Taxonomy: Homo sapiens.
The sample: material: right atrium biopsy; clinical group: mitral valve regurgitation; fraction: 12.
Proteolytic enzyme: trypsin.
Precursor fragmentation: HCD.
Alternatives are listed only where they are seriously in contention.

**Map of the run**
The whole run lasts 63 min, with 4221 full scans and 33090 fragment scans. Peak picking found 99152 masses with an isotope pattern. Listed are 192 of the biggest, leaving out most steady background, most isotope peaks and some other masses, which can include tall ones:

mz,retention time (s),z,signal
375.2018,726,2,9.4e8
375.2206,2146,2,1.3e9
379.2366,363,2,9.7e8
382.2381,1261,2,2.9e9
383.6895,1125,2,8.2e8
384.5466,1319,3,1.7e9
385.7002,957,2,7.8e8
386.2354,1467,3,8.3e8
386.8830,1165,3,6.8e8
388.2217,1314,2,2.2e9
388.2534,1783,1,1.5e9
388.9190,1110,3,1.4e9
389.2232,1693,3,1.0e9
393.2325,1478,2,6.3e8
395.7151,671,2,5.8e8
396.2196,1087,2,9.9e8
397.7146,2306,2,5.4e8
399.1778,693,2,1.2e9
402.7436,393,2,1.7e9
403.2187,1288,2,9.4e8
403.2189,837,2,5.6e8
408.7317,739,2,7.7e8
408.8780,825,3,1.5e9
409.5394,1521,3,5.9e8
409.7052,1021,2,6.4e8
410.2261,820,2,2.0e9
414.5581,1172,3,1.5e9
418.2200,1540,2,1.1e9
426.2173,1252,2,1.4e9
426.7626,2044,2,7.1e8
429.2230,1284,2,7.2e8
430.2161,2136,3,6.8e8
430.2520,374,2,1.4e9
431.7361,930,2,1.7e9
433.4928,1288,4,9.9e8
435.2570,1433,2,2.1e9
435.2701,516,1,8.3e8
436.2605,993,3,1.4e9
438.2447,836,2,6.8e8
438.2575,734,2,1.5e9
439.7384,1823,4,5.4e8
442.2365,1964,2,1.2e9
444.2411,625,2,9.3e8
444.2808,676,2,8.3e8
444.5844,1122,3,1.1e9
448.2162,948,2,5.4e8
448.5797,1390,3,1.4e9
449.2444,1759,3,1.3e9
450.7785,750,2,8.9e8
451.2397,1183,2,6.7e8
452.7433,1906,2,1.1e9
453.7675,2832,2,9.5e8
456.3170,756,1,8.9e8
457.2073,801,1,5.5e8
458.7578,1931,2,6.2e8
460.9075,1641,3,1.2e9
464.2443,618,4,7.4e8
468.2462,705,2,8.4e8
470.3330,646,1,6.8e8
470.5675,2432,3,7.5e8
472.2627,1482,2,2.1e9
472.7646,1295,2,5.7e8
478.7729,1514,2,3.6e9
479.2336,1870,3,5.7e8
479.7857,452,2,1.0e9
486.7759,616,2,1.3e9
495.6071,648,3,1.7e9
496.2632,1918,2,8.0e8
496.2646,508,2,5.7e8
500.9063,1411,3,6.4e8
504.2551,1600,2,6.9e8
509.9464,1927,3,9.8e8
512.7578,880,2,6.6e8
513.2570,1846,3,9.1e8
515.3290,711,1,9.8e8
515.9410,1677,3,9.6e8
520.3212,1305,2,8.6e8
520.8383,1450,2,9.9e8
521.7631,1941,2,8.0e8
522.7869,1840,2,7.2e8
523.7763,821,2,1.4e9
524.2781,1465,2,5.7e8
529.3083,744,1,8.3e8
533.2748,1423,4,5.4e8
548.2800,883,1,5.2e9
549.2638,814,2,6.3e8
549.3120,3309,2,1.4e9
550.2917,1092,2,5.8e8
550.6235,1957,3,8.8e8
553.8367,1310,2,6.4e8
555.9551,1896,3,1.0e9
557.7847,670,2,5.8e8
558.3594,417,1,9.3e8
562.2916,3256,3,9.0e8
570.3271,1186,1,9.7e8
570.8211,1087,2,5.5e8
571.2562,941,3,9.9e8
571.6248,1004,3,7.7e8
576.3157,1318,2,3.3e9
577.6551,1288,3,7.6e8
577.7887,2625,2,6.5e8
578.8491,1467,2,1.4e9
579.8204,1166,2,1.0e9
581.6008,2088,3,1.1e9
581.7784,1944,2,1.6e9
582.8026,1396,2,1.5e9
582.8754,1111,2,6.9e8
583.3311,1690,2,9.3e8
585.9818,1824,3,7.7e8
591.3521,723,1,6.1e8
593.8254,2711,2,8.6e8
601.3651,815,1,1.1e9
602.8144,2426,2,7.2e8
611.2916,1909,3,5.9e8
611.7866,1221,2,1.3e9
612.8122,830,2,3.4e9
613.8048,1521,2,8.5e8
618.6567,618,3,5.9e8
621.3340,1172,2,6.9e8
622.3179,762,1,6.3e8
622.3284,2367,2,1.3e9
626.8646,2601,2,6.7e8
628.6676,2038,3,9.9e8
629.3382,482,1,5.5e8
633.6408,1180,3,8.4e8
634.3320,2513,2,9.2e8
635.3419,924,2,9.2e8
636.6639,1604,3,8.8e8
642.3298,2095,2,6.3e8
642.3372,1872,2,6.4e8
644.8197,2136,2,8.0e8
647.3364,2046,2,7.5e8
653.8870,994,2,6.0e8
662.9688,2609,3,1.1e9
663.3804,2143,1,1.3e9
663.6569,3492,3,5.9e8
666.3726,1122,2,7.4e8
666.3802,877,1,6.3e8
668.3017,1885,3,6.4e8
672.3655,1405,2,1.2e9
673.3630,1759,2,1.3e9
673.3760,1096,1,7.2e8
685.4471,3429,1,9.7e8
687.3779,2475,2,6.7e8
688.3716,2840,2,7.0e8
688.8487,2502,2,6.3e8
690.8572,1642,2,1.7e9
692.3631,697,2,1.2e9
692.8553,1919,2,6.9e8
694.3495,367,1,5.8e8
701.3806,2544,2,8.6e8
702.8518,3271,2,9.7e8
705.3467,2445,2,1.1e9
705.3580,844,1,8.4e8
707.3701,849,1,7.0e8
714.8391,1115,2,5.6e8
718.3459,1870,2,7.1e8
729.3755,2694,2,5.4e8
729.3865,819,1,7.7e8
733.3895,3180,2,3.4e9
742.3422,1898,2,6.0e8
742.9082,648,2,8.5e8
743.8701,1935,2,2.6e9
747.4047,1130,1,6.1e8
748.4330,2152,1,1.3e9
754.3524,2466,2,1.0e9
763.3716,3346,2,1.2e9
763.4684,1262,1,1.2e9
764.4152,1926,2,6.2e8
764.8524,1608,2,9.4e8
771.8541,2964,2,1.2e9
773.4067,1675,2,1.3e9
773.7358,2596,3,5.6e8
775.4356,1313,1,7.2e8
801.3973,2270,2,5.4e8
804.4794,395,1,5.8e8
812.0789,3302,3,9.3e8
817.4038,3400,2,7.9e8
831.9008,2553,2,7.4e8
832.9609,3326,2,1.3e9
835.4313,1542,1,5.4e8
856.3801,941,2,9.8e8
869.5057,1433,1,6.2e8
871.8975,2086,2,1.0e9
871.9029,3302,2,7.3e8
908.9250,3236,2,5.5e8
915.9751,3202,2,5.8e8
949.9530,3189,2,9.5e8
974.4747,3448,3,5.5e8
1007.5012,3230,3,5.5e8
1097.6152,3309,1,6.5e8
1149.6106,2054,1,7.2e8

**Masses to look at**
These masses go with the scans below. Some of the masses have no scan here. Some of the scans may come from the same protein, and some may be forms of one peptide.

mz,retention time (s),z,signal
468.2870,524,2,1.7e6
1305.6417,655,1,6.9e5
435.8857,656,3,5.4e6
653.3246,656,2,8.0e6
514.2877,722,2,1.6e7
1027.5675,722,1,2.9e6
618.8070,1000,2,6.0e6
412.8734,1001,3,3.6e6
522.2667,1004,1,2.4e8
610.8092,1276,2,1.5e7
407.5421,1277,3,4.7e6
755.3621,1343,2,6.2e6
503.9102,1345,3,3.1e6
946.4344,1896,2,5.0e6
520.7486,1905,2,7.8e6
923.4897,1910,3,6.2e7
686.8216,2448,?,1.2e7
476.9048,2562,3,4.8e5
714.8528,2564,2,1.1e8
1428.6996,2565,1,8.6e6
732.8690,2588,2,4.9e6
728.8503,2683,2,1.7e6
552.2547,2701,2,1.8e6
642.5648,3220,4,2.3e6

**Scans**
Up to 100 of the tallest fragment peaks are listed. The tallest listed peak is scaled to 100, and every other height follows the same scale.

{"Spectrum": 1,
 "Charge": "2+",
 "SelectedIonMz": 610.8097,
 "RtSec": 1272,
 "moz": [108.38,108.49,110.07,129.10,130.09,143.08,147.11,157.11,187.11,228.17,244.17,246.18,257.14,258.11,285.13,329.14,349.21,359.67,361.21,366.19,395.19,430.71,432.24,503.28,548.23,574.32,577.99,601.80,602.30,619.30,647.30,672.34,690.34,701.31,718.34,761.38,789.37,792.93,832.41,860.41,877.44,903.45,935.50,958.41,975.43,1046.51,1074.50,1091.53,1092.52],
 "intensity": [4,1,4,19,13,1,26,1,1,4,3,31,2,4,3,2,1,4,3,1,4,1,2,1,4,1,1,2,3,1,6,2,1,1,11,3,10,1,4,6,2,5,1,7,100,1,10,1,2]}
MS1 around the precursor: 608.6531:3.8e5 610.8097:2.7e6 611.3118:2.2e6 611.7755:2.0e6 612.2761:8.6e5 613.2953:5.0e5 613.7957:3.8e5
Ranked matches:
1. RMMEVAAADVK (prob. 99%)
Source protein: Cytosolic non-specific dipeptidase (CNDP2, Q96KP4)
Fragment matches: [(147.11, "y1"), (246.18, "y2"), (361.21, "y3"), (432.24, "y4"), (503.28, "y5"), (574.32, "y6"), (548.23, "b4"), (647.30, "b5"), (718.34, "b6"), (359.67, "b6^2"), (789.37, "b7"), (395.19, "b7^2"), (860.41, "b8"), (430.71, "b8^2"), (975.43, "b9"), (1074.50, "b10"), (129.10, "y1-H2O"), (130.09, "y1-NH3"), (228.17, "y2-H2O"), (701.31, "b6-NH3"), (958.41, "b9-NH3"), (619.30, "a5"), (690.34, "a6"), (761.38, "a7"), (832.41, "a8"), (1046.51, "a10"), (601.80, "precursor-H2O^2"), (602.30, "precursor-NH3^2"), (143.08, "int. AA"), (258.11, "int. AAD"), (329.14, "int. AAAD")]

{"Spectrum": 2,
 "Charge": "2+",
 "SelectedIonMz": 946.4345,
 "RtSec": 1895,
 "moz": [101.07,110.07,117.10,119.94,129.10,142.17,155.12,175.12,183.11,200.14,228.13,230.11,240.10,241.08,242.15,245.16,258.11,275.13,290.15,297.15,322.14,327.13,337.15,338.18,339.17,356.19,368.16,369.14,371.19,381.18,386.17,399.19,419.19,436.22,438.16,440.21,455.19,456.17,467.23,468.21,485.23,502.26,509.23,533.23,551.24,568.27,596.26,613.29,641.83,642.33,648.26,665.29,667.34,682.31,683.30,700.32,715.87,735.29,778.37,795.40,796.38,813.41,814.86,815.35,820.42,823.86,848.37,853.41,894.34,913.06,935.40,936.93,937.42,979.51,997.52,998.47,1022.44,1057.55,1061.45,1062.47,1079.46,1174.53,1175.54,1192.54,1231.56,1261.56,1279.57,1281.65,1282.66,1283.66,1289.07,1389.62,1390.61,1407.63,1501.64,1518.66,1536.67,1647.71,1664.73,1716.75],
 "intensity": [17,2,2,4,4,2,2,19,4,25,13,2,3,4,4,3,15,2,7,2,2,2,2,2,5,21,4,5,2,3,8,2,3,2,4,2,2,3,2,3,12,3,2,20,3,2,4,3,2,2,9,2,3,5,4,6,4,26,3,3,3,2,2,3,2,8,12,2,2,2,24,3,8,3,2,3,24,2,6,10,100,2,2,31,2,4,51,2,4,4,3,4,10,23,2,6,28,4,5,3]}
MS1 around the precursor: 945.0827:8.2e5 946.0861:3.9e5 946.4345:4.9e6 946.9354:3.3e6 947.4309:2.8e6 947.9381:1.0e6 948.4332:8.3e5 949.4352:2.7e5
Ranked matches:
1. NLQEQSLGSSLSDNEDR (prob. 99%)
Source protein: Coiled-coil domain-containing protein 141 (CCDC141, Q6ZP82)
Fragment matches: [(175.12, "y1"), (290.15, "y2"), (419.19, "y3"), (533.23, "y4"), (648.26, "y5"), (735.29, "y6"), (848.37, "y7"), (935.40, "y8"), (468.21, "y8^2"), (1022.44, "y9"), (1079.46, "y10"), (1192.54, "y11"), (1279.57, "y12"), (1407.63, "y13"), (1536.67, "y14"), (1664.73, "y15"), (228.13, "b2"), (356.19, "b3"), (485.23, "b4"), (613.29, "b5"), (700.32, "b6"), (813.41, "b7"), (1061.45, "y10-H2O"), (1174.53, "y11-H2O"), (1261.56, "y12-H2O"), (1389.62, "y13-H2O"), (1390.61, "y13-NH3"), (1518.66, "y14-H2O"), (1647.71, "y15-NH3"), (823.86, "y15-H2O^2"), (338.18, "b3-H2O"), (339.17, "b3-NH3"), (467.23, "b4-H2O"), (596.26, "b5-NH3"), (682.31, "b6-H2O"), (683.30, "b6-NH3"), (795.40, "b7-H2O"), (796.38, "b7-NH3"), (853.41, "b8-NH3"), (200.14, "a2"), (937.42, "precursor-H2O^2"), (230.11, "int. QE-CO"), (240.10, "int. QE-H2O"), (242.15, "int. LQ"), (258.11, "int. QE"), (368.16, "int. QEQ-H2O"), (371.19, "int. LQE"), (386.17, "int. QEQ"), (101.07, "Imm-Q"), (1175.54, "y11-H2O 13C")]

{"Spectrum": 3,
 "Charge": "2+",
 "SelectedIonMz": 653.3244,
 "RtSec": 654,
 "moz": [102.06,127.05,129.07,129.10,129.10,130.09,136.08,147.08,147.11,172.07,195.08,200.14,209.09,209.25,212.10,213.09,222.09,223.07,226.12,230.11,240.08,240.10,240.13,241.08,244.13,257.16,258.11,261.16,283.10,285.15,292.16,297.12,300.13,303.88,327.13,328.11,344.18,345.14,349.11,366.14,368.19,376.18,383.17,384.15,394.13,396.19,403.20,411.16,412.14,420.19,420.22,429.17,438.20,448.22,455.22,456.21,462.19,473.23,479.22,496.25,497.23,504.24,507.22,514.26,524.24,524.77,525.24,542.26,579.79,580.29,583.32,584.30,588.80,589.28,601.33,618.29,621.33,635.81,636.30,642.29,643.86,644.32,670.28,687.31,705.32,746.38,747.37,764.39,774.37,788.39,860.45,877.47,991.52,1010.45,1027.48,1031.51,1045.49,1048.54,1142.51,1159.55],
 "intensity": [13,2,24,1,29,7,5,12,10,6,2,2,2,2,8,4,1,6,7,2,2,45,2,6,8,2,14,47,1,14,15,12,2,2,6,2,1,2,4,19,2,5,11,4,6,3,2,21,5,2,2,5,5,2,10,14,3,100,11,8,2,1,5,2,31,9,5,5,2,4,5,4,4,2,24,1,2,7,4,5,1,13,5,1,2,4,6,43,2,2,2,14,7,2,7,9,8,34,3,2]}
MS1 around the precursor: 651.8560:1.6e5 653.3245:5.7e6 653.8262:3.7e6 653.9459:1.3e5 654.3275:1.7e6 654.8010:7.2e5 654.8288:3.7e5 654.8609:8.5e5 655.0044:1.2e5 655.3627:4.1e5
Ranked matches:
1. EQGNIYKPN[Deamidated]NK (prob. 99%)
Source protein: Caveolin-1 (CAV1, Q03135)
Fragment matches: [(147.11, "y1"), (261.16, "y2"), (376.18, "y3"), (473.23, "y4"), (601.33, "y5"), (764.39, "y6"), (877.47, "y7"), (991.52, "y8"), (1048.54, "y9"), (524.77, "y9^2"), (588.80, "y10^2"), (258.11, "b2"), (429.17, "b4"), (542.26, "b5"), (705.32, "b6"), (1045.49, "b9"), (129.10, "y1-H2O"), (130.09, "y1-NH3"), (244.13, "y2-NH3"), (455.22, "y4-H2O"), (456.21, "y4-NH3"), (584.30, "y5-NH3"), (747.37, "y6-NH3"), (860.45, "y7-NH3"), (1031.51, "y9-NH3"), (580.29, "y10-NH3^2"), (240.10, "b2-H2O"), (241.08, "b2-NH3"), (297.12, "b3-H2O"), (411.16, "b4-H2O"), (412.14, "b4-NH3"), (524.24, "b5-H2O"), (687.31, "b6-H2O"), (1027.48, "b9-H2O"), (1142.51, "b10-NH3"), (102.06, "a1"), (230.11, "a2"), (514.26, "a5"), (644.32, "precursor-H2O^2"), (172.07, "int. GN"), (213.09, "int. PN[Deamidated]"), (285.15, "int. GNI"), (292.16, "int. YK"), (300.13, "int. QGN"), (327.13, "int. PN[Deamidated]N"), (448.22, "int. GNIY"), (504.24, "int. YKPN[Deamidated]"), (136.08, "Imm-Y")]

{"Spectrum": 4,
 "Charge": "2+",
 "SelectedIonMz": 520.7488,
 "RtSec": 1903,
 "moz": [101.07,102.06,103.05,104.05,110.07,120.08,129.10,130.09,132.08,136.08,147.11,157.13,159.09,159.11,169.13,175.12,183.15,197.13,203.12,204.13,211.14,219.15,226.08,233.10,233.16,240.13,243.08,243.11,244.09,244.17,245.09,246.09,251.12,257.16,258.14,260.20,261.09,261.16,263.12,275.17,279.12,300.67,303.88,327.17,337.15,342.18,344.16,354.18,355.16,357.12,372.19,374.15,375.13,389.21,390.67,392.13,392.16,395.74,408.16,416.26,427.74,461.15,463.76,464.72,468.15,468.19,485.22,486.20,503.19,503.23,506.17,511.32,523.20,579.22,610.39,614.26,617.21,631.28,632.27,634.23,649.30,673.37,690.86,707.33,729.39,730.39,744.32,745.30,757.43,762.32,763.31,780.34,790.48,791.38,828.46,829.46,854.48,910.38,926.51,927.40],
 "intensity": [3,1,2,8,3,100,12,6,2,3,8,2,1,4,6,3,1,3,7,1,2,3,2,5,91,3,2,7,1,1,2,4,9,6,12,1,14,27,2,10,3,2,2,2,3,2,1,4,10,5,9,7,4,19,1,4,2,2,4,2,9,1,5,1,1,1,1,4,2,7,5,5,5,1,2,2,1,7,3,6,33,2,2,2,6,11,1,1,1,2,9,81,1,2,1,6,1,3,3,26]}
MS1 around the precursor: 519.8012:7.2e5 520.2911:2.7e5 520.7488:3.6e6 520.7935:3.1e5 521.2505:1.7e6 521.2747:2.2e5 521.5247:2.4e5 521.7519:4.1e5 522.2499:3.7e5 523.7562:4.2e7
Ranked matches:
1. LFMEMNQK (prob. 90%)
Source protein: Serine/threonine-protein phosphatase 2A 56 kDa regulatory subunit delta isoform (PPP2R5D, Q14738) (or a close relative)
Fragment matches: [(147.11, "y1"), (275.17, "y2"), (389.21, "y3"), (649.30, "y5"), (780.34, "y6"), (390.67, "y6^2"), (927.40, "y7"), (261.16, "b2"), (129.10, "y1-H2O"), (130.09, "y1-NH3"), (257.16, "y2-H2O"), (258.14, "y2-NH3"), (372.19, "y3-NH3"), (631.28, "y5-H2O"), (632.27, "y5-NH3"), (762.32, "y6-H2O"), (763.31, "y6-NH3"), (910.38, "y7-NH3"), (503.23, "b4-H2O"), (233.16, "a2"), (233.10, "int. ME-CO"), (243.08, "int. ME-H2O"), (243.11, "int. NQ"), (246.09, "int. MN"), (251.12, "int. FM-CO"), (261.09, "int. ME"), (279.12, "int. FM"), (357.12, "int. EMN-H2O"), (374.15, "int. MNQ"), (375.13, "int. EMN"), (392.13, "int. MEM"), (408.16, "int. FME"), (503.19, "int. EMNQ"), (506.17, "int. MEMN"), (101.07, "Imm-Q"), (102.06, "Imm-E"), (104.05, "Imm-M"), (120.08, "Imm-F")]

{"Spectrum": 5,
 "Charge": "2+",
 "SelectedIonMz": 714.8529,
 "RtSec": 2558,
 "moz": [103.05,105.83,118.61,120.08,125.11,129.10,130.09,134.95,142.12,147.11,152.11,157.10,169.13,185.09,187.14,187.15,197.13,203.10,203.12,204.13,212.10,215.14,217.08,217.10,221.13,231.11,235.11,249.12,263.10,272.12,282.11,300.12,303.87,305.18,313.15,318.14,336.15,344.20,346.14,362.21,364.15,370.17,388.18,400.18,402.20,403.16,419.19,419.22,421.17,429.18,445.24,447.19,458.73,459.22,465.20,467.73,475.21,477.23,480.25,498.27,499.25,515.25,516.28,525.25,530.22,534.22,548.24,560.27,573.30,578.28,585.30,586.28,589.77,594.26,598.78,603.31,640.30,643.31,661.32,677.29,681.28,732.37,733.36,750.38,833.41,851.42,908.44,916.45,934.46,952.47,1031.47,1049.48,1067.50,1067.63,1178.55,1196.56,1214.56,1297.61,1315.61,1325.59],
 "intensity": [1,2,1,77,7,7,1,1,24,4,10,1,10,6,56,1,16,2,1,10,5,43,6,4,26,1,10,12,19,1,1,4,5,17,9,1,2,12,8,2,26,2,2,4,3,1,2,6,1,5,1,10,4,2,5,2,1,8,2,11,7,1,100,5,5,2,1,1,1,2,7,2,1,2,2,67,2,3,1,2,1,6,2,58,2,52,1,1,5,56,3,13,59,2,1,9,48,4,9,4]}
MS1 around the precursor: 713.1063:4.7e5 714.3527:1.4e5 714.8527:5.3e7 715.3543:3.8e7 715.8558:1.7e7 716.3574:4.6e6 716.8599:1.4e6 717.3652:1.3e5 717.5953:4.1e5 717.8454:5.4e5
Ranked matches:
1. LTFDTTFSPNTGK (prob. 99%)
Source protein: Non-selective voltage-gated ion channel VDAC2 (VDAC2, P45880)
Fragment matches: [(147.11, "y1"), (204.13, "y2"), (305.18, "y3"), (419.22, "y4"), (516.28, "y5"), (603.31, "y6"), (750.38, "y7"), (851.42, "y8"), (952.47, "y9"), (1067.50, "y10"), (1214.56, "y11"), (1315.61, "y12"), (215.14, "b2"), (362.21, "b3"), (477.23, "b4"), (578.28, "b5"), (129.10, "y1-H2O"), (130.09, "y1-NH3"), (402.20, "y4-NH3"), (498.27, "y5-H2O"), (499.25, "y5-NH3"), (585.30, "y6-H2O"), (586.28, "y6-NH3"), (732.37, "y7-H2O"), (733.36, "y7-NH3"), (833.41, "y8-H2O"), (934.46, "y9-H2O"), (467.73, "y9-H2O^2"), (1049.48, "y10-H2O"), (525.25, "y10-H2O^2"), (1196.56, "y11-H2O"), (598.78, "y11-H2O^2"), (1297.61, "y12-H2O"), (197.13, "b2-H2O"), (344.20, "b3-H2O"), (459.22, "b4-H2O"), (560.27, "b5-H2O"), (661.32, "b6-H2O"), (187.14, "a2"), (157.10, "int. SP-CO"), (185.09, "int. SP"), (203.10, "int. TT"), (212.10, "int. PN"), (217.08, "int. DT"), (217.10, "int. FS-H2O"), (221.13, "int. TF-CO"), (231.11, "int. TF-H2O"), (235.11, "int. FS"), (249.12, "int. TF"), (263.10, "int. FD"), (313.15, "int. PNT"), (318.14, "int. TFS-H2O"), (336.15, "int. TFS"), (346.14, "int. TFD-H2O"), (364.15, "int. TFD"), (370.17, "int. PNTG"), (400.18, "int. SPNT"), (465.20, "int. TFDT"), (120.08, "Imm-F")]

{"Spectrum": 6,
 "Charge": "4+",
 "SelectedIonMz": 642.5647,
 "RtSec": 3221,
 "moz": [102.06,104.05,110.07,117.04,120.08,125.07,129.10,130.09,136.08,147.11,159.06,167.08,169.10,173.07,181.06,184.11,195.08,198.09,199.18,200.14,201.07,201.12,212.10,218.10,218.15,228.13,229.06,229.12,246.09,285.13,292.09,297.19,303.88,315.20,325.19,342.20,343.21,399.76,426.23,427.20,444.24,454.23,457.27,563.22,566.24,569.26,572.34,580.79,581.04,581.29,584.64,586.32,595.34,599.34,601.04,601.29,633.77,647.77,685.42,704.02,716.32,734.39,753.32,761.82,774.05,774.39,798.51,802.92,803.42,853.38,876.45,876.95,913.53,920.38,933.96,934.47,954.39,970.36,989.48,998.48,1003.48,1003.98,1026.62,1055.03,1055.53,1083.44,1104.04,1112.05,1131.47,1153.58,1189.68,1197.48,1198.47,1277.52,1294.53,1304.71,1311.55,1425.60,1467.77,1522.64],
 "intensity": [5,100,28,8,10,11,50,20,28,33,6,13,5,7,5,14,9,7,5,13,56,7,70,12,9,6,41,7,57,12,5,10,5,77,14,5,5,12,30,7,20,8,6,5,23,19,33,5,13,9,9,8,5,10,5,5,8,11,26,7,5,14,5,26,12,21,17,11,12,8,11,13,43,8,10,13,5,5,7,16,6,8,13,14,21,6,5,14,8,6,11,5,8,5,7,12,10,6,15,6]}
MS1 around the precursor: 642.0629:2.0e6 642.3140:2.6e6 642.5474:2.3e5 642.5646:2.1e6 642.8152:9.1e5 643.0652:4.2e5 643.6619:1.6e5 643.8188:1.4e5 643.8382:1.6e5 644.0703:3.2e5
Ranked matches:
1. MNPNLEDFHYDYIDLLKEPAK as its M+2 isotope (prob. 99%)
Source protein: Coiled-coil domain-containing protein 141 (CCDC141, Q6ZP82)
Fragment matches: [(147.11, "y1"), (218.15, "y2"), (315.20, "y3"), (444.24, "y4"), (572.34, "y5"), (685.42, "y6"), (343.21, "y6^2"), (798.51, "y7"), (399.76, "y7^2"), (913.53, "y8"), (457.27, "y8^2"), (1026.62, "y9"), (1189.68, "y10"), (595.34, "y10^2"), (1304.71, "y11"), (1467.77, "y12"), (734.39, "y12^2"), (802.92, "y13^2"), (876.45, "y14^2"), (584.64, "y14^3"), (933.96, "y15^2"), (998.48, "y16^2"), (1055.03, "y17^2"), (1112.05, "y18^2"), (774.05, "y19^3"), (580.79, "y19^4"), (246.09, "b2"), (129.10, "y1-H2O"), (130.09, "y1-NH3"), (200.14, "y2-H2O"), (201.12, "y2-NH3"), (297.19, "y3-H2O"), (426.23, "y4-H2O"), (989.48, "y16-H2O^2"), (229.06, "b2-NH3"), (218.10, "a2"), (169.10, "int. PA"), (184.11, "int. NP-CO"), (212.10, "int. NP"), (228.13, "int. NL"), (229.12, "int. ID"), (285.13, "int. FH"), (325.19, "int. PNL"), (342.20, "int. IDL"), (454.23, "int. PNLE"), (563.22, "int. DFHY"), (569.26, "int. PNLED"), (716.32, "int. PNLEDF"), (102.06, "Imm-E"), (104.05, "Imm-M"), (110.07, "Imm-H"), (120.08, "Imm-F"), (136.08, "Imm-Y"), (581.04, "y19^4 13C"), (581.29, "y19^4 13C2"), (774.39, "y19^3 13C"), (803.42, "y13^2 13C"), (876.95, "y14^2 13C"), (934.47, "y15^2 13C"), (1055.53, "y17^2 13C")]

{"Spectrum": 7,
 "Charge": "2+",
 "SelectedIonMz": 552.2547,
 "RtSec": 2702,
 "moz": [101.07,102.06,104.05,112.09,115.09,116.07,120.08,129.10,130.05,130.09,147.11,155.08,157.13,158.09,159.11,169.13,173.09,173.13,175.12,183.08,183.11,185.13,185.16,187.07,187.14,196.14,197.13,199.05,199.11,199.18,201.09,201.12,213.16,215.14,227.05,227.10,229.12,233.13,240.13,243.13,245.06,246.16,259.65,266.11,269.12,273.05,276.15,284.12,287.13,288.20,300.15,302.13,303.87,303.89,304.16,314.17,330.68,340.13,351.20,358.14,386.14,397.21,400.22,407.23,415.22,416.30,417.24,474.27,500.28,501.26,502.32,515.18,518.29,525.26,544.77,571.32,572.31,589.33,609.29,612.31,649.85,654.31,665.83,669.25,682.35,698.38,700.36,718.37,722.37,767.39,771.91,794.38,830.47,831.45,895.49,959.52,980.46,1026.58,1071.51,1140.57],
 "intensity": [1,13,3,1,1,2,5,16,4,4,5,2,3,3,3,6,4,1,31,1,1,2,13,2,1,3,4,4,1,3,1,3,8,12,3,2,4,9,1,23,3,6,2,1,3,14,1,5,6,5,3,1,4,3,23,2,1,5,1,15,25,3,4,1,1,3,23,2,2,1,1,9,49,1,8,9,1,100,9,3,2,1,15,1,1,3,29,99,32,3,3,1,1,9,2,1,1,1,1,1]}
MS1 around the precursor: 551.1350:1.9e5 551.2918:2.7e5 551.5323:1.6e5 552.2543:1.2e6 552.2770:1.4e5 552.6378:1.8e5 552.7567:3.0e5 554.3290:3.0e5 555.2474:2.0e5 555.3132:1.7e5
Ranked matches:
1. C[Pyro-carbamidomethyl]EIEATLER (prob. 75%)
Source protein: Mitogen-activated protein kinase kinase kinase 20 (MAP3K20, Q9NYL2), if the peptide is right
Fragment matches: [(175.12, "y1"), (304.16, "y2"), (417.24, "y3"), (518.29, "y4"), (259.65, "y4^2"), (589.33, "y5"), (718.37, "y6"), (831.45, "y7"), (273.05, "b2"), (386.14, "b3"), (515.18, "b4"), (158.09, "y1-NH3"), (287.13, "y2-NH3"), (400.22, "y3-NH3"), (500.28, "y4-H2O"), (501.26, "y4-NH3"), (571.32, "y5-H2O"), (700.36, "y6-H2O"), (407.23, "y7-H2O^2"), (669.25, "b6-H2O"), (245.06, "a2"), (358.14, "a3"), (155.08, "int. AT-H2O"), (173.09, "int. AT"), (183.08, "int. EA-H2O"), (187.14, "int. TL-CO"), (197.13, "int. TL-H2O"), (201.09, "int. EA"), (215.14, "int. TL"), (243.13, "int. EI"), (284.12, "int. EAT-H2O"), (302.13, "int. EAT"), (314.17, "int. IEA"), (415.22, "int. IEAT"), (102.06, "Imm-E"), (112.09, "Imm-R-NH3")]

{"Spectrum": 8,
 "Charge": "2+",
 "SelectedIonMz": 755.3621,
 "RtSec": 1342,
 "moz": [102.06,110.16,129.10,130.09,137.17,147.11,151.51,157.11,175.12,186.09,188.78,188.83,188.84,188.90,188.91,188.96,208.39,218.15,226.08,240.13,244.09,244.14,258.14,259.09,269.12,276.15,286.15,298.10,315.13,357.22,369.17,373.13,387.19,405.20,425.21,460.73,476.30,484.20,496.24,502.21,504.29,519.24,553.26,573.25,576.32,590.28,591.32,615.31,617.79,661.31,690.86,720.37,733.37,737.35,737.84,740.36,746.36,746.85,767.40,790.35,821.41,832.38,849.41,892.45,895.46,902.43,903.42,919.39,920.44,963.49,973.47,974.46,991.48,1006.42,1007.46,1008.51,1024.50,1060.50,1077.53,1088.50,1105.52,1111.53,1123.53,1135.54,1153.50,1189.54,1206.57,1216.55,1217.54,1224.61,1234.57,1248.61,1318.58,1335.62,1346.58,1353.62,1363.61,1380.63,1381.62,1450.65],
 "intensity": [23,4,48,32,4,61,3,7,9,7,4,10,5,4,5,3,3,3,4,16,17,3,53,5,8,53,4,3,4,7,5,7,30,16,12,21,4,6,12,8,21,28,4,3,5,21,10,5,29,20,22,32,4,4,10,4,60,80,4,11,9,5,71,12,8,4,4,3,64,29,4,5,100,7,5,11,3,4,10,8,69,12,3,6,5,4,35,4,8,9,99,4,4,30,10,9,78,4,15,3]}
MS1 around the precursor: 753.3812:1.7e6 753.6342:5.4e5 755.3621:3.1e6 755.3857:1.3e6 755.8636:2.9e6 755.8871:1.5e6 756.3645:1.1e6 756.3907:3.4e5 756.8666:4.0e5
Ranked matches:
1. RSLFSEEAANEEK (prob. 99%)
Source protein: Steroid receptor RNA activator 1 (SRA1, Q9HD15)
Fragment matches: [(147.11, "y1"), (276.15, "y2"), (405.20, "y3"), (519.24, "y4"), (590.28, "y5"), (661.31, "y6"), (790.35, "y7"), (919.39, "y8"), (1006.42, "y9"), (1153.50, "y10"), (1353.62, "y12"), (244.14, "b2"), (357.22, "b3"), (504.29, "b4"), (591.32, "b5"), (720.37, "b6"), (849.41, "b7"), (425.21, "b7^2"), (920.44, "b8"), (460.73, "b8^2"), (991.48, "b9"), (496.24, "b9^2"), (1105.52, "b10"), (553.26, "b10^2"), (1234.57, "b11"), (617.79, "b11^2"), (1363.61, "b12"), (129.10, "y1-H2O"), (130.09, "y1-NH3"), (258.14, "y2-H2O"), (387.19, "y3-H2O"), (502.21, "y4-NH3"), (573.25, "y5-NH3"), (832.38, "b7-NH3"), (902.43, "b8-H2O"), (903.42, "b8-NH3"), (973.47, "b9-H2O"), (1088.50, "b10-NH3"), (1216.55, "b11-H2O"), (1217.54, "b11-NH3"), (1346.58, "b12-NH3"), (476.30, "a4"), (821.41, "a7"), (892.45, "a8"), (963.49, "a9"), (1077.53, "a10"), (1206.57, "a11"), (1335.62, "a12"), (746.36, "precursor-H2O^2"), (746.85, "precursor-NH3^2"), (186.09, "int. AN"), (226.08, "int. NE-H2O"), (244.09, "int. NE"), (259.09, "int. EE"), (315.13, "int. ANE"), (373.13, "int. NEE"), (102.06, "Imm-E")]

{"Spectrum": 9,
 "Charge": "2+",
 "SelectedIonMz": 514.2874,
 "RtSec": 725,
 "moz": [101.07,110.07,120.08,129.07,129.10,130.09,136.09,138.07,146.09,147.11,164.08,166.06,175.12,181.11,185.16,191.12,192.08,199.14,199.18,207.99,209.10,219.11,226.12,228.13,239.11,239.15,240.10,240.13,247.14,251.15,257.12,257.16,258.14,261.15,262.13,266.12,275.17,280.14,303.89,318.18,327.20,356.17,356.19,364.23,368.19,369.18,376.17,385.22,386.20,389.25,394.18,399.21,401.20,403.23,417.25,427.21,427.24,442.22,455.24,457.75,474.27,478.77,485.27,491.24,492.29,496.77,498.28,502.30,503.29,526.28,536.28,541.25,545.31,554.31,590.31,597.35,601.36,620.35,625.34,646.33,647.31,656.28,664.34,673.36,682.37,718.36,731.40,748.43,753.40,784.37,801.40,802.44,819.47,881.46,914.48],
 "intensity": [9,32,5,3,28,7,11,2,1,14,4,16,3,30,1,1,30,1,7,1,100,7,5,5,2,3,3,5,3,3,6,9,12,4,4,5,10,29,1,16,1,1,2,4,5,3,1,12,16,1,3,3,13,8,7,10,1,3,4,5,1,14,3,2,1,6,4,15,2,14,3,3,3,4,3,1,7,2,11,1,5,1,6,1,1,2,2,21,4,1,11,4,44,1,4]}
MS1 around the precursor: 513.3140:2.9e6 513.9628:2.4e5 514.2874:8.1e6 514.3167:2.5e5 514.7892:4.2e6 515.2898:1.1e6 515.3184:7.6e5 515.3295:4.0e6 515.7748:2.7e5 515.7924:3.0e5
Ranked matches:
1. ILHQQFNK (prob. 99%)
Source protein: Coiled-coil domain-containing protein 141 (CCDC141, Q6ZP82)
Fragment matches: [(147.11, "y1"), (261.15, "y2"), (536.28, "y4"), (664.34, "y5"), (801.40, "y6"), (401.20, "y6^2"), (914.48, "y7"), (457.75, "y7^2"), (364.23, "b3"), (492.29, "b4"), (620.35, "b5"), (881.46, "b7"), (129.10, "y1-H2O"), (130.09, "y1-NH3"), (647.31, "y5-NH3"), (784.37, "y6-NH3"), (199.18, "a2"), (101.07, "Imm-Q"), (110.07, "Imm-H"), (120.08, "Imm-F")]

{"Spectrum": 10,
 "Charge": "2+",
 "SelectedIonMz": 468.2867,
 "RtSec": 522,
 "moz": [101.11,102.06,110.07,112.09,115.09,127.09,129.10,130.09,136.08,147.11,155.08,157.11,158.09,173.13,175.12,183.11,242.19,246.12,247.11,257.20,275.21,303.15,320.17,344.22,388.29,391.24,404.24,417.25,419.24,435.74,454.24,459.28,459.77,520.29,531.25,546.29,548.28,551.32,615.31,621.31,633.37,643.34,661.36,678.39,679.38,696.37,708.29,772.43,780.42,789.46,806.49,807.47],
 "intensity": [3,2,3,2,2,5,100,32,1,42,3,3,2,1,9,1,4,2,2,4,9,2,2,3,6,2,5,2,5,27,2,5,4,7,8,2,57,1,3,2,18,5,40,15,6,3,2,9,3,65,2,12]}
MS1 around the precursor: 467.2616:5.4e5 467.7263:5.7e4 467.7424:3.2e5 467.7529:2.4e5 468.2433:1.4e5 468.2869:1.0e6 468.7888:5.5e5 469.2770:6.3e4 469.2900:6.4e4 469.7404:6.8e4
Ranked matches:
1. RYVELKK (prob. 99%)
Source protein: NADH dehydrogenase [ubiquinone] 1 alpha subcomplex subunit 2 (NDUFA2, O43678)
Fragment matches: [(147.11, "y1"), (275.21, "y2"), (388.29, "y3"), (320.17, "b2"), (419.24, "b3"), (548.28, "b4"), (661.36, "b5"), (789.46, "b6"), (129.10, "y1-H2O"), (130.09, "y1-NH3"), (257.20, "y2-H2O"), (303.15, "b2-NH3"), (531.25, "b4-NH3"), (772.43, "b6-NH3"), (391.24, "a3"), (520.29, "a4"), (633.37, "a5"), (459.28, "precursor-H2O^2"), (459.77, "precursor-NH3^2"), (242.19, "int. LK"), (101.11, "Imm-K"), (102.06, "Imm-E"), (112.09, "Imm-R-NH3"), (136.08, "Imm-Y")]

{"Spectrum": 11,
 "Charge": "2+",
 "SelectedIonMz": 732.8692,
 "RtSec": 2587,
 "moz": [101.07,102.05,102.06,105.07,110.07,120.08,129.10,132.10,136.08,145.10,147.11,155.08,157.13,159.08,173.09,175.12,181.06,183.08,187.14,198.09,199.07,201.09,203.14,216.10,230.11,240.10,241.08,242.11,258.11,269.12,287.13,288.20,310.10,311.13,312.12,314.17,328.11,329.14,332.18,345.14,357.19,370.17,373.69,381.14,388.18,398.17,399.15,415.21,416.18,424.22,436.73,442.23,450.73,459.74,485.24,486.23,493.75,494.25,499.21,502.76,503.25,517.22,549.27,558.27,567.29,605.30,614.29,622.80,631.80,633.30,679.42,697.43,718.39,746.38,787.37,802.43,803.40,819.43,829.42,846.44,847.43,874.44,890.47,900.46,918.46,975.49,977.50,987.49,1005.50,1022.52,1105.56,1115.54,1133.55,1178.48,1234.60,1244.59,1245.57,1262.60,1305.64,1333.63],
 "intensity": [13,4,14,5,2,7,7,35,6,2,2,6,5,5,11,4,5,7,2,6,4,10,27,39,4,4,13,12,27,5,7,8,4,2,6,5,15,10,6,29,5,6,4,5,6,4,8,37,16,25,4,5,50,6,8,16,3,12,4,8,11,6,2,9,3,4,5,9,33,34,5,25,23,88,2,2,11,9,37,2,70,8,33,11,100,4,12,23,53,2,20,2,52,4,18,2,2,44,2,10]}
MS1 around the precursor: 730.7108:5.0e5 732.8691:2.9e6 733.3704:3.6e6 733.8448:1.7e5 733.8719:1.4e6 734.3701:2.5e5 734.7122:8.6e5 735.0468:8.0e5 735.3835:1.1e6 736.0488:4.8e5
Ranked matches:
1. RAEEFLTASQEAL (prob. 99%)
Source protein: Serine/threonine-protein phosphatase 2A 56 kDa regulatory subunit delta isoform (PPP2R5D, Q14738)
Fragment matches: [(132.10, "y1"), (203.14, "y2"), (332.18, "y3"), (357.19, "b3"), (486.23, "b4"), (633.30, "b5"), (746.38, "b6"), (373.69, "b6^2"), (847.43, "b7"), (424.22, "b7^2"), (918.46, "b8"), (459.74, "b8^2"), (1005.50, "b9"), (503.25, "b9^2"), (1133.55, "b10"), (567.29, "b10^2"), (1262.60, "b11"), (631.80, "b11^2"), (1333.63, "b12"), (314.17, "y3-H2O"), (442.23, "y4-H2O"), (829.42, "b7-H2O"), (415.21, "b7-H2O^2"), (900.46, "b8-H2O"), (450.73, "b8-H2O^2"), (987.49, "b9-H2O"), (494.25, "b9-H2O^2"), (1115.54, "b10-H2O"), (558.27, "b10-H2O^2"), (1244.59, "b11-H2O"), (1245.57, "b11-NH3"), (622.80, "b11-H2O^2"), (605.30, "a5"), (718.39, "a6"), (819.43, "a7"), (890.47, "a8"), (977.50, "a9"), (1105.56, "a10"), (1234.60, "a11"), (1305.64, "a12"), (145.10, "int. TA-CO"), (155.08, "int. TA-H2O"), (159.08, "int. AS"), (173.09, "int. TA"), (183.08, "int. AE-H2O"), (198.09, "int. SQ-H2O"), (201.09, "int. AE"), (216.10, "int. SQ"), (230.11, "int. QE-CO"), (240.10, "int. QE-H2O"), (258.11, "int. QE"), (269.12, "int. ASQ-H2O"), (287.13, "int. ASQ"), (311.13, "int. QEA-H2O"), (329.14, "int. QEA"), (345.14, "int. SQE"), (388.18, "int. TASQ"), (416.18, "int. ASQE"), (101.07, "Imm-Q"), (102.06, "Imm-E"), (120.08, "Imm-F")]

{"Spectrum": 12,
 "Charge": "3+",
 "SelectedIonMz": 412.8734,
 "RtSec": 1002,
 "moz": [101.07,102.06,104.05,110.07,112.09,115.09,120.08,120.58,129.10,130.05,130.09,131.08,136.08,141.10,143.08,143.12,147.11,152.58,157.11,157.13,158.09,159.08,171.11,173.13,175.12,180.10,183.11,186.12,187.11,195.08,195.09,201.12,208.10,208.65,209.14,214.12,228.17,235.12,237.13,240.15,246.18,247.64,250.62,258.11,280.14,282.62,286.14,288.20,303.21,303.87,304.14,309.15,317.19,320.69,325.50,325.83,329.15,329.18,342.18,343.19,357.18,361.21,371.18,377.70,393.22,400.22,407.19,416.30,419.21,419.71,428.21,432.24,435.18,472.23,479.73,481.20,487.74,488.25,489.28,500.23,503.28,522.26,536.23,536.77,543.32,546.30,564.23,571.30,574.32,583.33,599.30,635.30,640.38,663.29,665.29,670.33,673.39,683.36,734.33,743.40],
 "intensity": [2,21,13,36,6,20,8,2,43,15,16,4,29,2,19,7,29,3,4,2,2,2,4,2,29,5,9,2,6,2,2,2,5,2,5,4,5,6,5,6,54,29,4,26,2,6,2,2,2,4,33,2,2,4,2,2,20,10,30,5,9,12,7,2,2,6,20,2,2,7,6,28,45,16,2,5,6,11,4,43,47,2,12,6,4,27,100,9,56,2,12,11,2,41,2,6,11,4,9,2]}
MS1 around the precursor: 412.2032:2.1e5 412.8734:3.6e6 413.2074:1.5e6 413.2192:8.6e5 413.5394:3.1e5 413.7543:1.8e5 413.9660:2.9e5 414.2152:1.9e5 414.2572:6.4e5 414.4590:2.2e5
Against scan 1, this peptide measures about 15.99 Da heavier. Shared peaks include scan 1's y1, y2, y3, y4, y5 and y6. Moved by the same mass: that scan's b4 to 564.23, b5 to 663.29, b6 to 734.33.
Ranked matches:
1. RM[Oxidation]MEVAAADVK (prob. 95%)
Source protein: Cytosolic non-specific dipeptidase (CNDP2, Q96KP4)
Fragment matches: [(147.11, "y1"), (246.18, "y2"), (361.21, "y3"), (432.24, "y4"), (503.28, "y5"), (574.32, "y6"), (673.39, "y7"), (304.14, "b2"), (152.58, "b2^2"), (435.18, "b3"), (564.23, "b4"), (282.62, "b4^2"), (663.29, "b5"), (734.33, "b6"), (129.10, "y1-H2O"), (130.09, "y1-NH3"), (228.17, "y2-H2O"), (343.19, "y3-H2O"), (240.15, "b2-CH4SO"), (371.18, "b3-CH4SO"), (500.23, "b4-CH4SO"), (599.30, "b5-CH4SO"), (670.33, "b6-CH4SO"), (407.19, "a3"), (536.23, "a4"), (635.30, "a5"), (115.09, "int. AA-CO"), (143.08, "int. AA"), (143.12, "int. VA-CO"), (171.11, "int. VA"), (214.12, "int. AAA"), (258.11, "int. AAD"), (286.14, "int. ADV"), (329.15, "int. AAAD"), (357.18, "int. AADV"), (102.06, "Imm-E"), (104.05, "Imm-M"), (112.09, "Imm-R-NH3")]

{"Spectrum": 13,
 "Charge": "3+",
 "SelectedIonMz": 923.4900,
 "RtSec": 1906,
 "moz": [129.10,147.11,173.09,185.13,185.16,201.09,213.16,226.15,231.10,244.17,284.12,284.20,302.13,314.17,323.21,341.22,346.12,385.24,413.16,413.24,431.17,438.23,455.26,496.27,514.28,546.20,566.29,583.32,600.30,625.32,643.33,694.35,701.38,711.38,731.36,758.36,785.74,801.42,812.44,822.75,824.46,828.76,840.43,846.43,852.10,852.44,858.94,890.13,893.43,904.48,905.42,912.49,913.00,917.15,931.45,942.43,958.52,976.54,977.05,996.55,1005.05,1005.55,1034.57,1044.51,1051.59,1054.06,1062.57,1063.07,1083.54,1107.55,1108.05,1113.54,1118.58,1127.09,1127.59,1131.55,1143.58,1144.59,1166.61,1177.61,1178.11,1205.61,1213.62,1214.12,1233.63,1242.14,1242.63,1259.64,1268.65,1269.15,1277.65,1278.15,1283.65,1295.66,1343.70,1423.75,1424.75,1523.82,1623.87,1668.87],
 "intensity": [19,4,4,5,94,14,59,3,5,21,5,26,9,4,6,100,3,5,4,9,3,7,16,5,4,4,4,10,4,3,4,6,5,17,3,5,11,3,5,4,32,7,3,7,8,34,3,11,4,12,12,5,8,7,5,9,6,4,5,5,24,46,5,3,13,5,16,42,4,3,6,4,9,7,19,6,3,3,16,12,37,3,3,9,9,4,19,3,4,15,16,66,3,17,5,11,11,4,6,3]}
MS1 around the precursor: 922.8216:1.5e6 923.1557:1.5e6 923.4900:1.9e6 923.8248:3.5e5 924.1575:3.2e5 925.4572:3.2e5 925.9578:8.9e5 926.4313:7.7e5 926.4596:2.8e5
Ranked matches: none found

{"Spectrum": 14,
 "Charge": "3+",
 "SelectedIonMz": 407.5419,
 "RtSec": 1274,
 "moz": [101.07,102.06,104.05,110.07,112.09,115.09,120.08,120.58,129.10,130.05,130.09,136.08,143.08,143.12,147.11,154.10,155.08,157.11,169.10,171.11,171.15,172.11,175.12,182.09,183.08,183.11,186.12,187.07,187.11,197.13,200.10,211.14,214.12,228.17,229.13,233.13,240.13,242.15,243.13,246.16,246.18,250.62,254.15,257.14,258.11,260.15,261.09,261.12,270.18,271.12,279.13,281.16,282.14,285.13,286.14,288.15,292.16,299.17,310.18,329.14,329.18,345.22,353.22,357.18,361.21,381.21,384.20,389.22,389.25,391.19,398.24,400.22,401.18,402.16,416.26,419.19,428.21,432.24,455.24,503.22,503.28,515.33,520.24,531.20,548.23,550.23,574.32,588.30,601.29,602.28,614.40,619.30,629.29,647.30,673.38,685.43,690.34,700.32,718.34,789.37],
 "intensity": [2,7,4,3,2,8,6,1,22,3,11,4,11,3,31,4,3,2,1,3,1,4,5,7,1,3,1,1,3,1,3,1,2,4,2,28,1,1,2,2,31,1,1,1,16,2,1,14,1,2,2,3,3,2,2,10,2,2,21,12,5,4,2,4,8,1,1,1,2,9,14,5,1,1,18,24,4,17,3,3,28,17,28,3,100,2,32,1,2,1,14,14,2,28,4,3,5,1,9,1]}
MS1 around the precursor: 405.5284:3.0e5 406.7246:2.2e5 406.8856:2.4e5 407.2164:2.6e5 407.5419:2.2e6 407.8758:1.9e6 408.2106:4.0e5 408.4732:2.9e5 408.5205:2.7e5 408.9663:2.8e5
The same neutral mass as scan 1, at another charge and at about the same time. Recurring here: scan 1's b6, b7, y1, y2, y3, y4, y5 and y6.
Ranked matches:
1. RMMEVAAADVK (prob. 99%)
Source protein: Cytosolic non-specific dipeptidase (CNDP2, Q96KP4)
Fragment matches: [(147.11, "y1"), (246.18, "y2"), (361.21, "y3"), (432.24, "y4"), (503.28, "y5"), (574.32, "y6"), (673.38, "y7"), (288.15, "b2"), (419.19, "b3"), (548.23, "b4"), (647.30, "b5"), (718.34, "b6"), (789.37, "b7"), (129.10, "y1-H2O"), (130.09, "y1-NH3"), (228.17, "y2-H2O"), (271.12, "b2-NH3"), (401.18, "b3-H2O"), (402.16, "b3-NH3"), (531.20, "b4-NH3"), (629.29, "b5-H2O"), (700.32, "b6-H2O"), (260.15, "a2"), (391.19, "a3"), (520.24, "a4"), (619.30, "a5"), (690.34, "a6"), (115.09, "int. AA-CO"), (143.08, "int. AA"), (143.12, "int. VA-CO"), (171.11, "int. VA"), (187.07, "int. AD"), (214.12, "int. AAA"), (242.15, "int. VAA"), (258.11, "int. AAD"), (261.09, "int. ME"), (286.14, "int. ADV"), (329.14, "int. AAAD"), (357.18, "int. AADV"), (102.06, "Imm-E"), (104.05, "Imm-M"), (112.09, "Imm-R-NH3")]

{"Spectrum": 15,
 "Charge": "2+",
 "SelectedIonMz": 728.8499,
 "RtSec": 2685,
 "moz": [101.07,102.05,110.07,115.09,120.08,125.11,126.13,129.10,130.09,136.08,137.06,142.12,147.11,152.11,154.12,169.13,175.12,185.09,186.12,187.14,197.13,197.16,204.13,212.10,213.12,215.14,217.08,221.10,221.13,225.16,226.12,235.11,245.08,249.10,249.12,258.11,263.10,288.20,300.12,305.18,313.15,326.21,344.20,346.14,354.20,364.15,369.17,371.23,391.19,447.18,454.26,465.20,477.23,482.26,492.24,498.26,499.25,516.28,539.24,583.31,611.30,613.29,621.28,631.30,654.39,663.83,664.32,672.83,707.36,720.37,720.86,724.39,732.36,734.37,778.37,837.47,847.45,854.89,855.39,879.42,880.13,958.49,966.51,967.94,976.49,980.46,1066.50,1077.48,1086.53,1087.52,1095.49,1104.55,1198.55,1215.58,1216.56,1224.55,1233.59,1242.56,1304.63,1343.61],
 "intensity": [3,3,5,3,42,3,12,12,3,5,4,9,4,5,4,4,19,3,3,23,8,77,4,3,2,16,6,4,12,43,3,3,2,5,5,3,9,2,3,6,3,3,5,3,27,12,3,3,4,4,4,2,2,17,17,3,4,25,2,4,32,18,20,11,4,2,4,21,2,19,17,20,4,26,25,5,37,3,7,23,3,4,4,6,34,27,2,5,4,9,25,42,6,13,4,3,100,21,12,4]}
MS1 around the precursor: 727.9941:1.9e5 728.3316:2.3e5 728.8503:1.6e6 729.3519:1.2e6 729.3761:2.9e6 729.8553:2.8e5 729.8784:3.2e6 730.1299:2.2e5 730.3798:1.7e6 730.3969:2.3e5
Relative to scan 5, the neutral mass is about 27.99 Da heavier. Shared peaks include scan 5's b2, b4, y1, y2, y3 and y5. Shifted by that mass: scan 5's y6 to 631.30, y7 to 778.37, y8 to 879.42, y9 to 980.46, y10 to 1095.49.
Ranked matches:
1. LTFDTTFS[Formyl]PNTGK (prob. 90%)
Source protein: Non-selective voltage-gated ion channel VDAC2 (VDAC2, P45880)
Fragment matches: [(147.11, "y1"), (204.13, "y2"), (305.18, "y3"), (516.28, "y5"), (631.30, "y6"), (778.37, "y7"), (879.42, "y8"), (980.46, "y9"), (1095.49, "y10"), (1242.56, "y11"), (1343.61, "y12"), (215.14, "b2"), (477.23, "b4"), (129.10, "y1-H2O"), (130.09, "y1-NH3"), (186.12, "y2-H2O"), (498.26, "y5-H2O"), (499.25, "y5-NH3"), (613.29, "y6-H2O"), (1077.48, "y10-H2O"), (539.24, "y10-H2O^2"), (1224.55, "y11-H2O"), (197.13, "b2-H2O"), (344.20, "b3-H2O"), (187.14, "a2"), (313.15, "int. PNT"), (346.14, "int. TFD-H2O"), (364.15, "int. TFD"), (465.20, "int. TFDT"), (120.08, "Imm-F")]

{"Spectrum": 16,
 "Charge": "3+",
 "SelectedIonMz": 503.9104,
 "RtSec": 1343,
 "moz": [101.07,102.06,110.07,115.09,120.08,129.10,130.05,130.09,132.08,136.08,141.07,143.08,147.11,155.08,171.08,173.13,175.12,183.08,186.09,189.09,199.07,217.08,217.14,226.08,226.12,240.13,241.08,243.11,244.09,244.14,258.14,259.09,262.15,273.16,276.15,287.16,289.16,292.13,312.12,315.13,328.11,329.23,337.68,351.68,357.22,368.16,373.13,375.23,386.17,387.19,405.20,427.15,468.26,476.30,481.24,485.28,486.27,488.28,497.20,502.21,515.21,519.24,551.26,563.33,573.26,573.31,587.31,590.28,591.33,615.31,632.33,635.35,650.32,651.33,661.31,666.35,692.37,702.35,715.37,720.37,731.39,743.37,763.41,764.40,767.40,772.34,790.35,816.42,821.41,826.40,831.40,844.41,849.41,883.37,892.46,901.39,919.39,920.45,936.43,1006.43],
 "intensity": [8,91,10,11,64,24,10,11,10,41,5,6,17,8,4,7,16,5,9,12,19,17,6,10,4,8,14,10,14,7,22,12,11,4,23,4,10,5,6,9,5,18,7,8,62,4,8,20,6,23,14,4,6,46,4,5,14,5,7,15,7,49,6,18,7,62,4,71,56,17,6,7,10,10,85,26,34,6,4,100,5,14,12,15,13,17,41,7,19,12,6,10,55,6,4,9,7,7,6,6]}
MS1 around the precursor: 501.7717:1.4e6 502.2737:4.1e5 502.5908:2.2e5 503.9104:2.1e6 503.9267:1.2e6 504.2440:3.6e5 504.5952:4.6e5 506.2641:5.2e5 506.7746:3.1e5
Same neutral mass as scan 8, at another charge and at about the same time. Recurring here: that scan's y2, y3, y4, y5, y6, y7, y8 and y9.
Ranked matches:
1. RSLFSEEAANEEK (prob. 99%)
Source protein: Steroid receptor RNA activator 1 (SRA1, Q9HD15)
Fragment matches: [(147.11, "y1"), (276.15, "y2"), (405.20, "y3"), (519.24, "y4"), (590.28, "y5"), (661.31, "y6"), (790.35, "y7"), (919.39, "y8"), (1006.43, "y9"), (244.14, "b2"), (357.22, "b3"), (591.33, "b5"), (720.37, "b6"), (849.41, "b7"), (920.45, "b8"), (129.10, "y1-H2O"), (130.09, "y1-NH3"), (258.14, "y2-H2O"), (387.19, "y3-H2O"), (502.21, "y4-NH3"), (573.26, "y5-NH3"), (772.34, "y7-H2O"), (901.39, "y8-H2O"), (573.31, "b5-H2O"), (287.16, "b5-H2O^2"), (702.35, "b6-H2O"), (351.68, "b6-H2O^2"), (831.40, "b7-H2O"), (329.23, "a3"), (563.33, "a5"), (692.37, "a6"), (821.41, "a7"), (115.09, "int. AA-CO"), (143.08, "int. AA"), (186.09, "int. AN"), (189.09, "int. SE-CO"), (199.07, "int. SE-H2O"), (217.08, "int. SE"), (226.08, "int. NE-H2O"), (241.08, "int. EE-H2O"), (244.09, "int. NE"), (259.09, "int. EE"), (315.13, "int. ANE"), (373.13, "int. NEE"), (386.17, "int. EAAN"), (102.06, "Imm-E"), (120.08, "Imm-F")]

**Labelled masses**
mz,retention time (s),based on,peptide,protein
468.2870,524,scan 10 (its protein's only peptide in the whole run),RYVELKK,NDUFA2 (rests on one peptide)
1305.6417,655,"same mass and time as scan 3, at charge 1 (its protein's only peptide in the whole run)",EQGNIYKPN[Deamidated]NK,CAV1 (rests on one peptide)
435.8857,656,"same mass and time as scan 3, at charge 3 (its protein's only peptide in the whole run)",EQGNIYKPN[Deamidated]NK,CAV1 (rests on one peptide)
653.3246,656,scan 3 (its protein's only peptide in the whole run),EQGNIYKPN[Deamidated]NK,CAV1 (rests on one peptide)
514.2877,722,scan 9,ILHQQFNK,CCDC141
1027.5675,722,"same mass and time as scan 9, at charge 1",ILHQQFNK,CCDC141
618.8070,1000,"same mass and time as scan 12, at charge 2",RM[Oxidation]MEVAAADVK,CNDP2
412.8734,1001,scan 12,RM[Oxidation]MEVAAADVK,CNDP2
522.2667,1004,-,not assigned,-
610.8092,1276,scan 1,RMMEVAAADVK,CNDP2
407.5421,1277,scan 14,RMMEVAAADVK,CNDP2
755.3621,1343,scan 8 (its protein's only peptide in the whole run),RSLFSEEAANEEK,SRA1 (rests on one peptide)
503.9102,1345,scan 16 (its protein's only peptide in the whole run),RSLFSEEAANEEK,SRA1 (rests on one peptide)
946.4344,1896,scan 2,NLQEQSLGSSLSDNEDR,CCDC141
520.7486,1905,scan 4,LFMEMNQK,PPP2R5D (or a close relative)
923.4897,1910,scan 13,not assigned,-
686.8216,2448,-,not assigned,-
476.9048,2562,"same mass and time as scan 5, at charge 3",LTFDTTFSPNTGK,VDAC2
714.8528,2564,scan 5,LTFDTTFSPNTGK,VDAC2
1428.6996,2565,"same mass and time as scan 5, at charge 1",LTFDTTFSPNTGK,VDAC2
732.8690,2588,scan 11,RAEEFLTASQEAL,PPP2R5D
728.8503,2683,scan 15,LTFDTTFS[Formyl]PNTGK,VDAC2
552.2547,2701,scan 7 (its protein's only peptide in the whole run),C[Pyro-carbamidomethyl]EIEATLER (uncertain),"MAP3K20, if the peptide is right (rests on one peptide)"
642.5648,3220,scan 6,MNPNLEDFHYDYIDLLKEPAK as its M+2 isotope,CCDC141

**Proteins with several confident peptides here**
- Scans 2, 6 and 9: 3 peptides of Coiled-coil domain-containing protein 141 (CCDC141, Q6ZP82). These scans cover residues 271-287, 1050-1057 and 1126-1146 of its 1530 residues.
- Scans 4 and 11: 2 peptides of Serine/threonine-protein phosphatase 2A 56 kDa regulatory subunit delta isoform (PPP2R5D, Q14738). These scans cover residues 472-479 and 590-602 of its 602 residues. 1 of the peptides could also come from a close relative.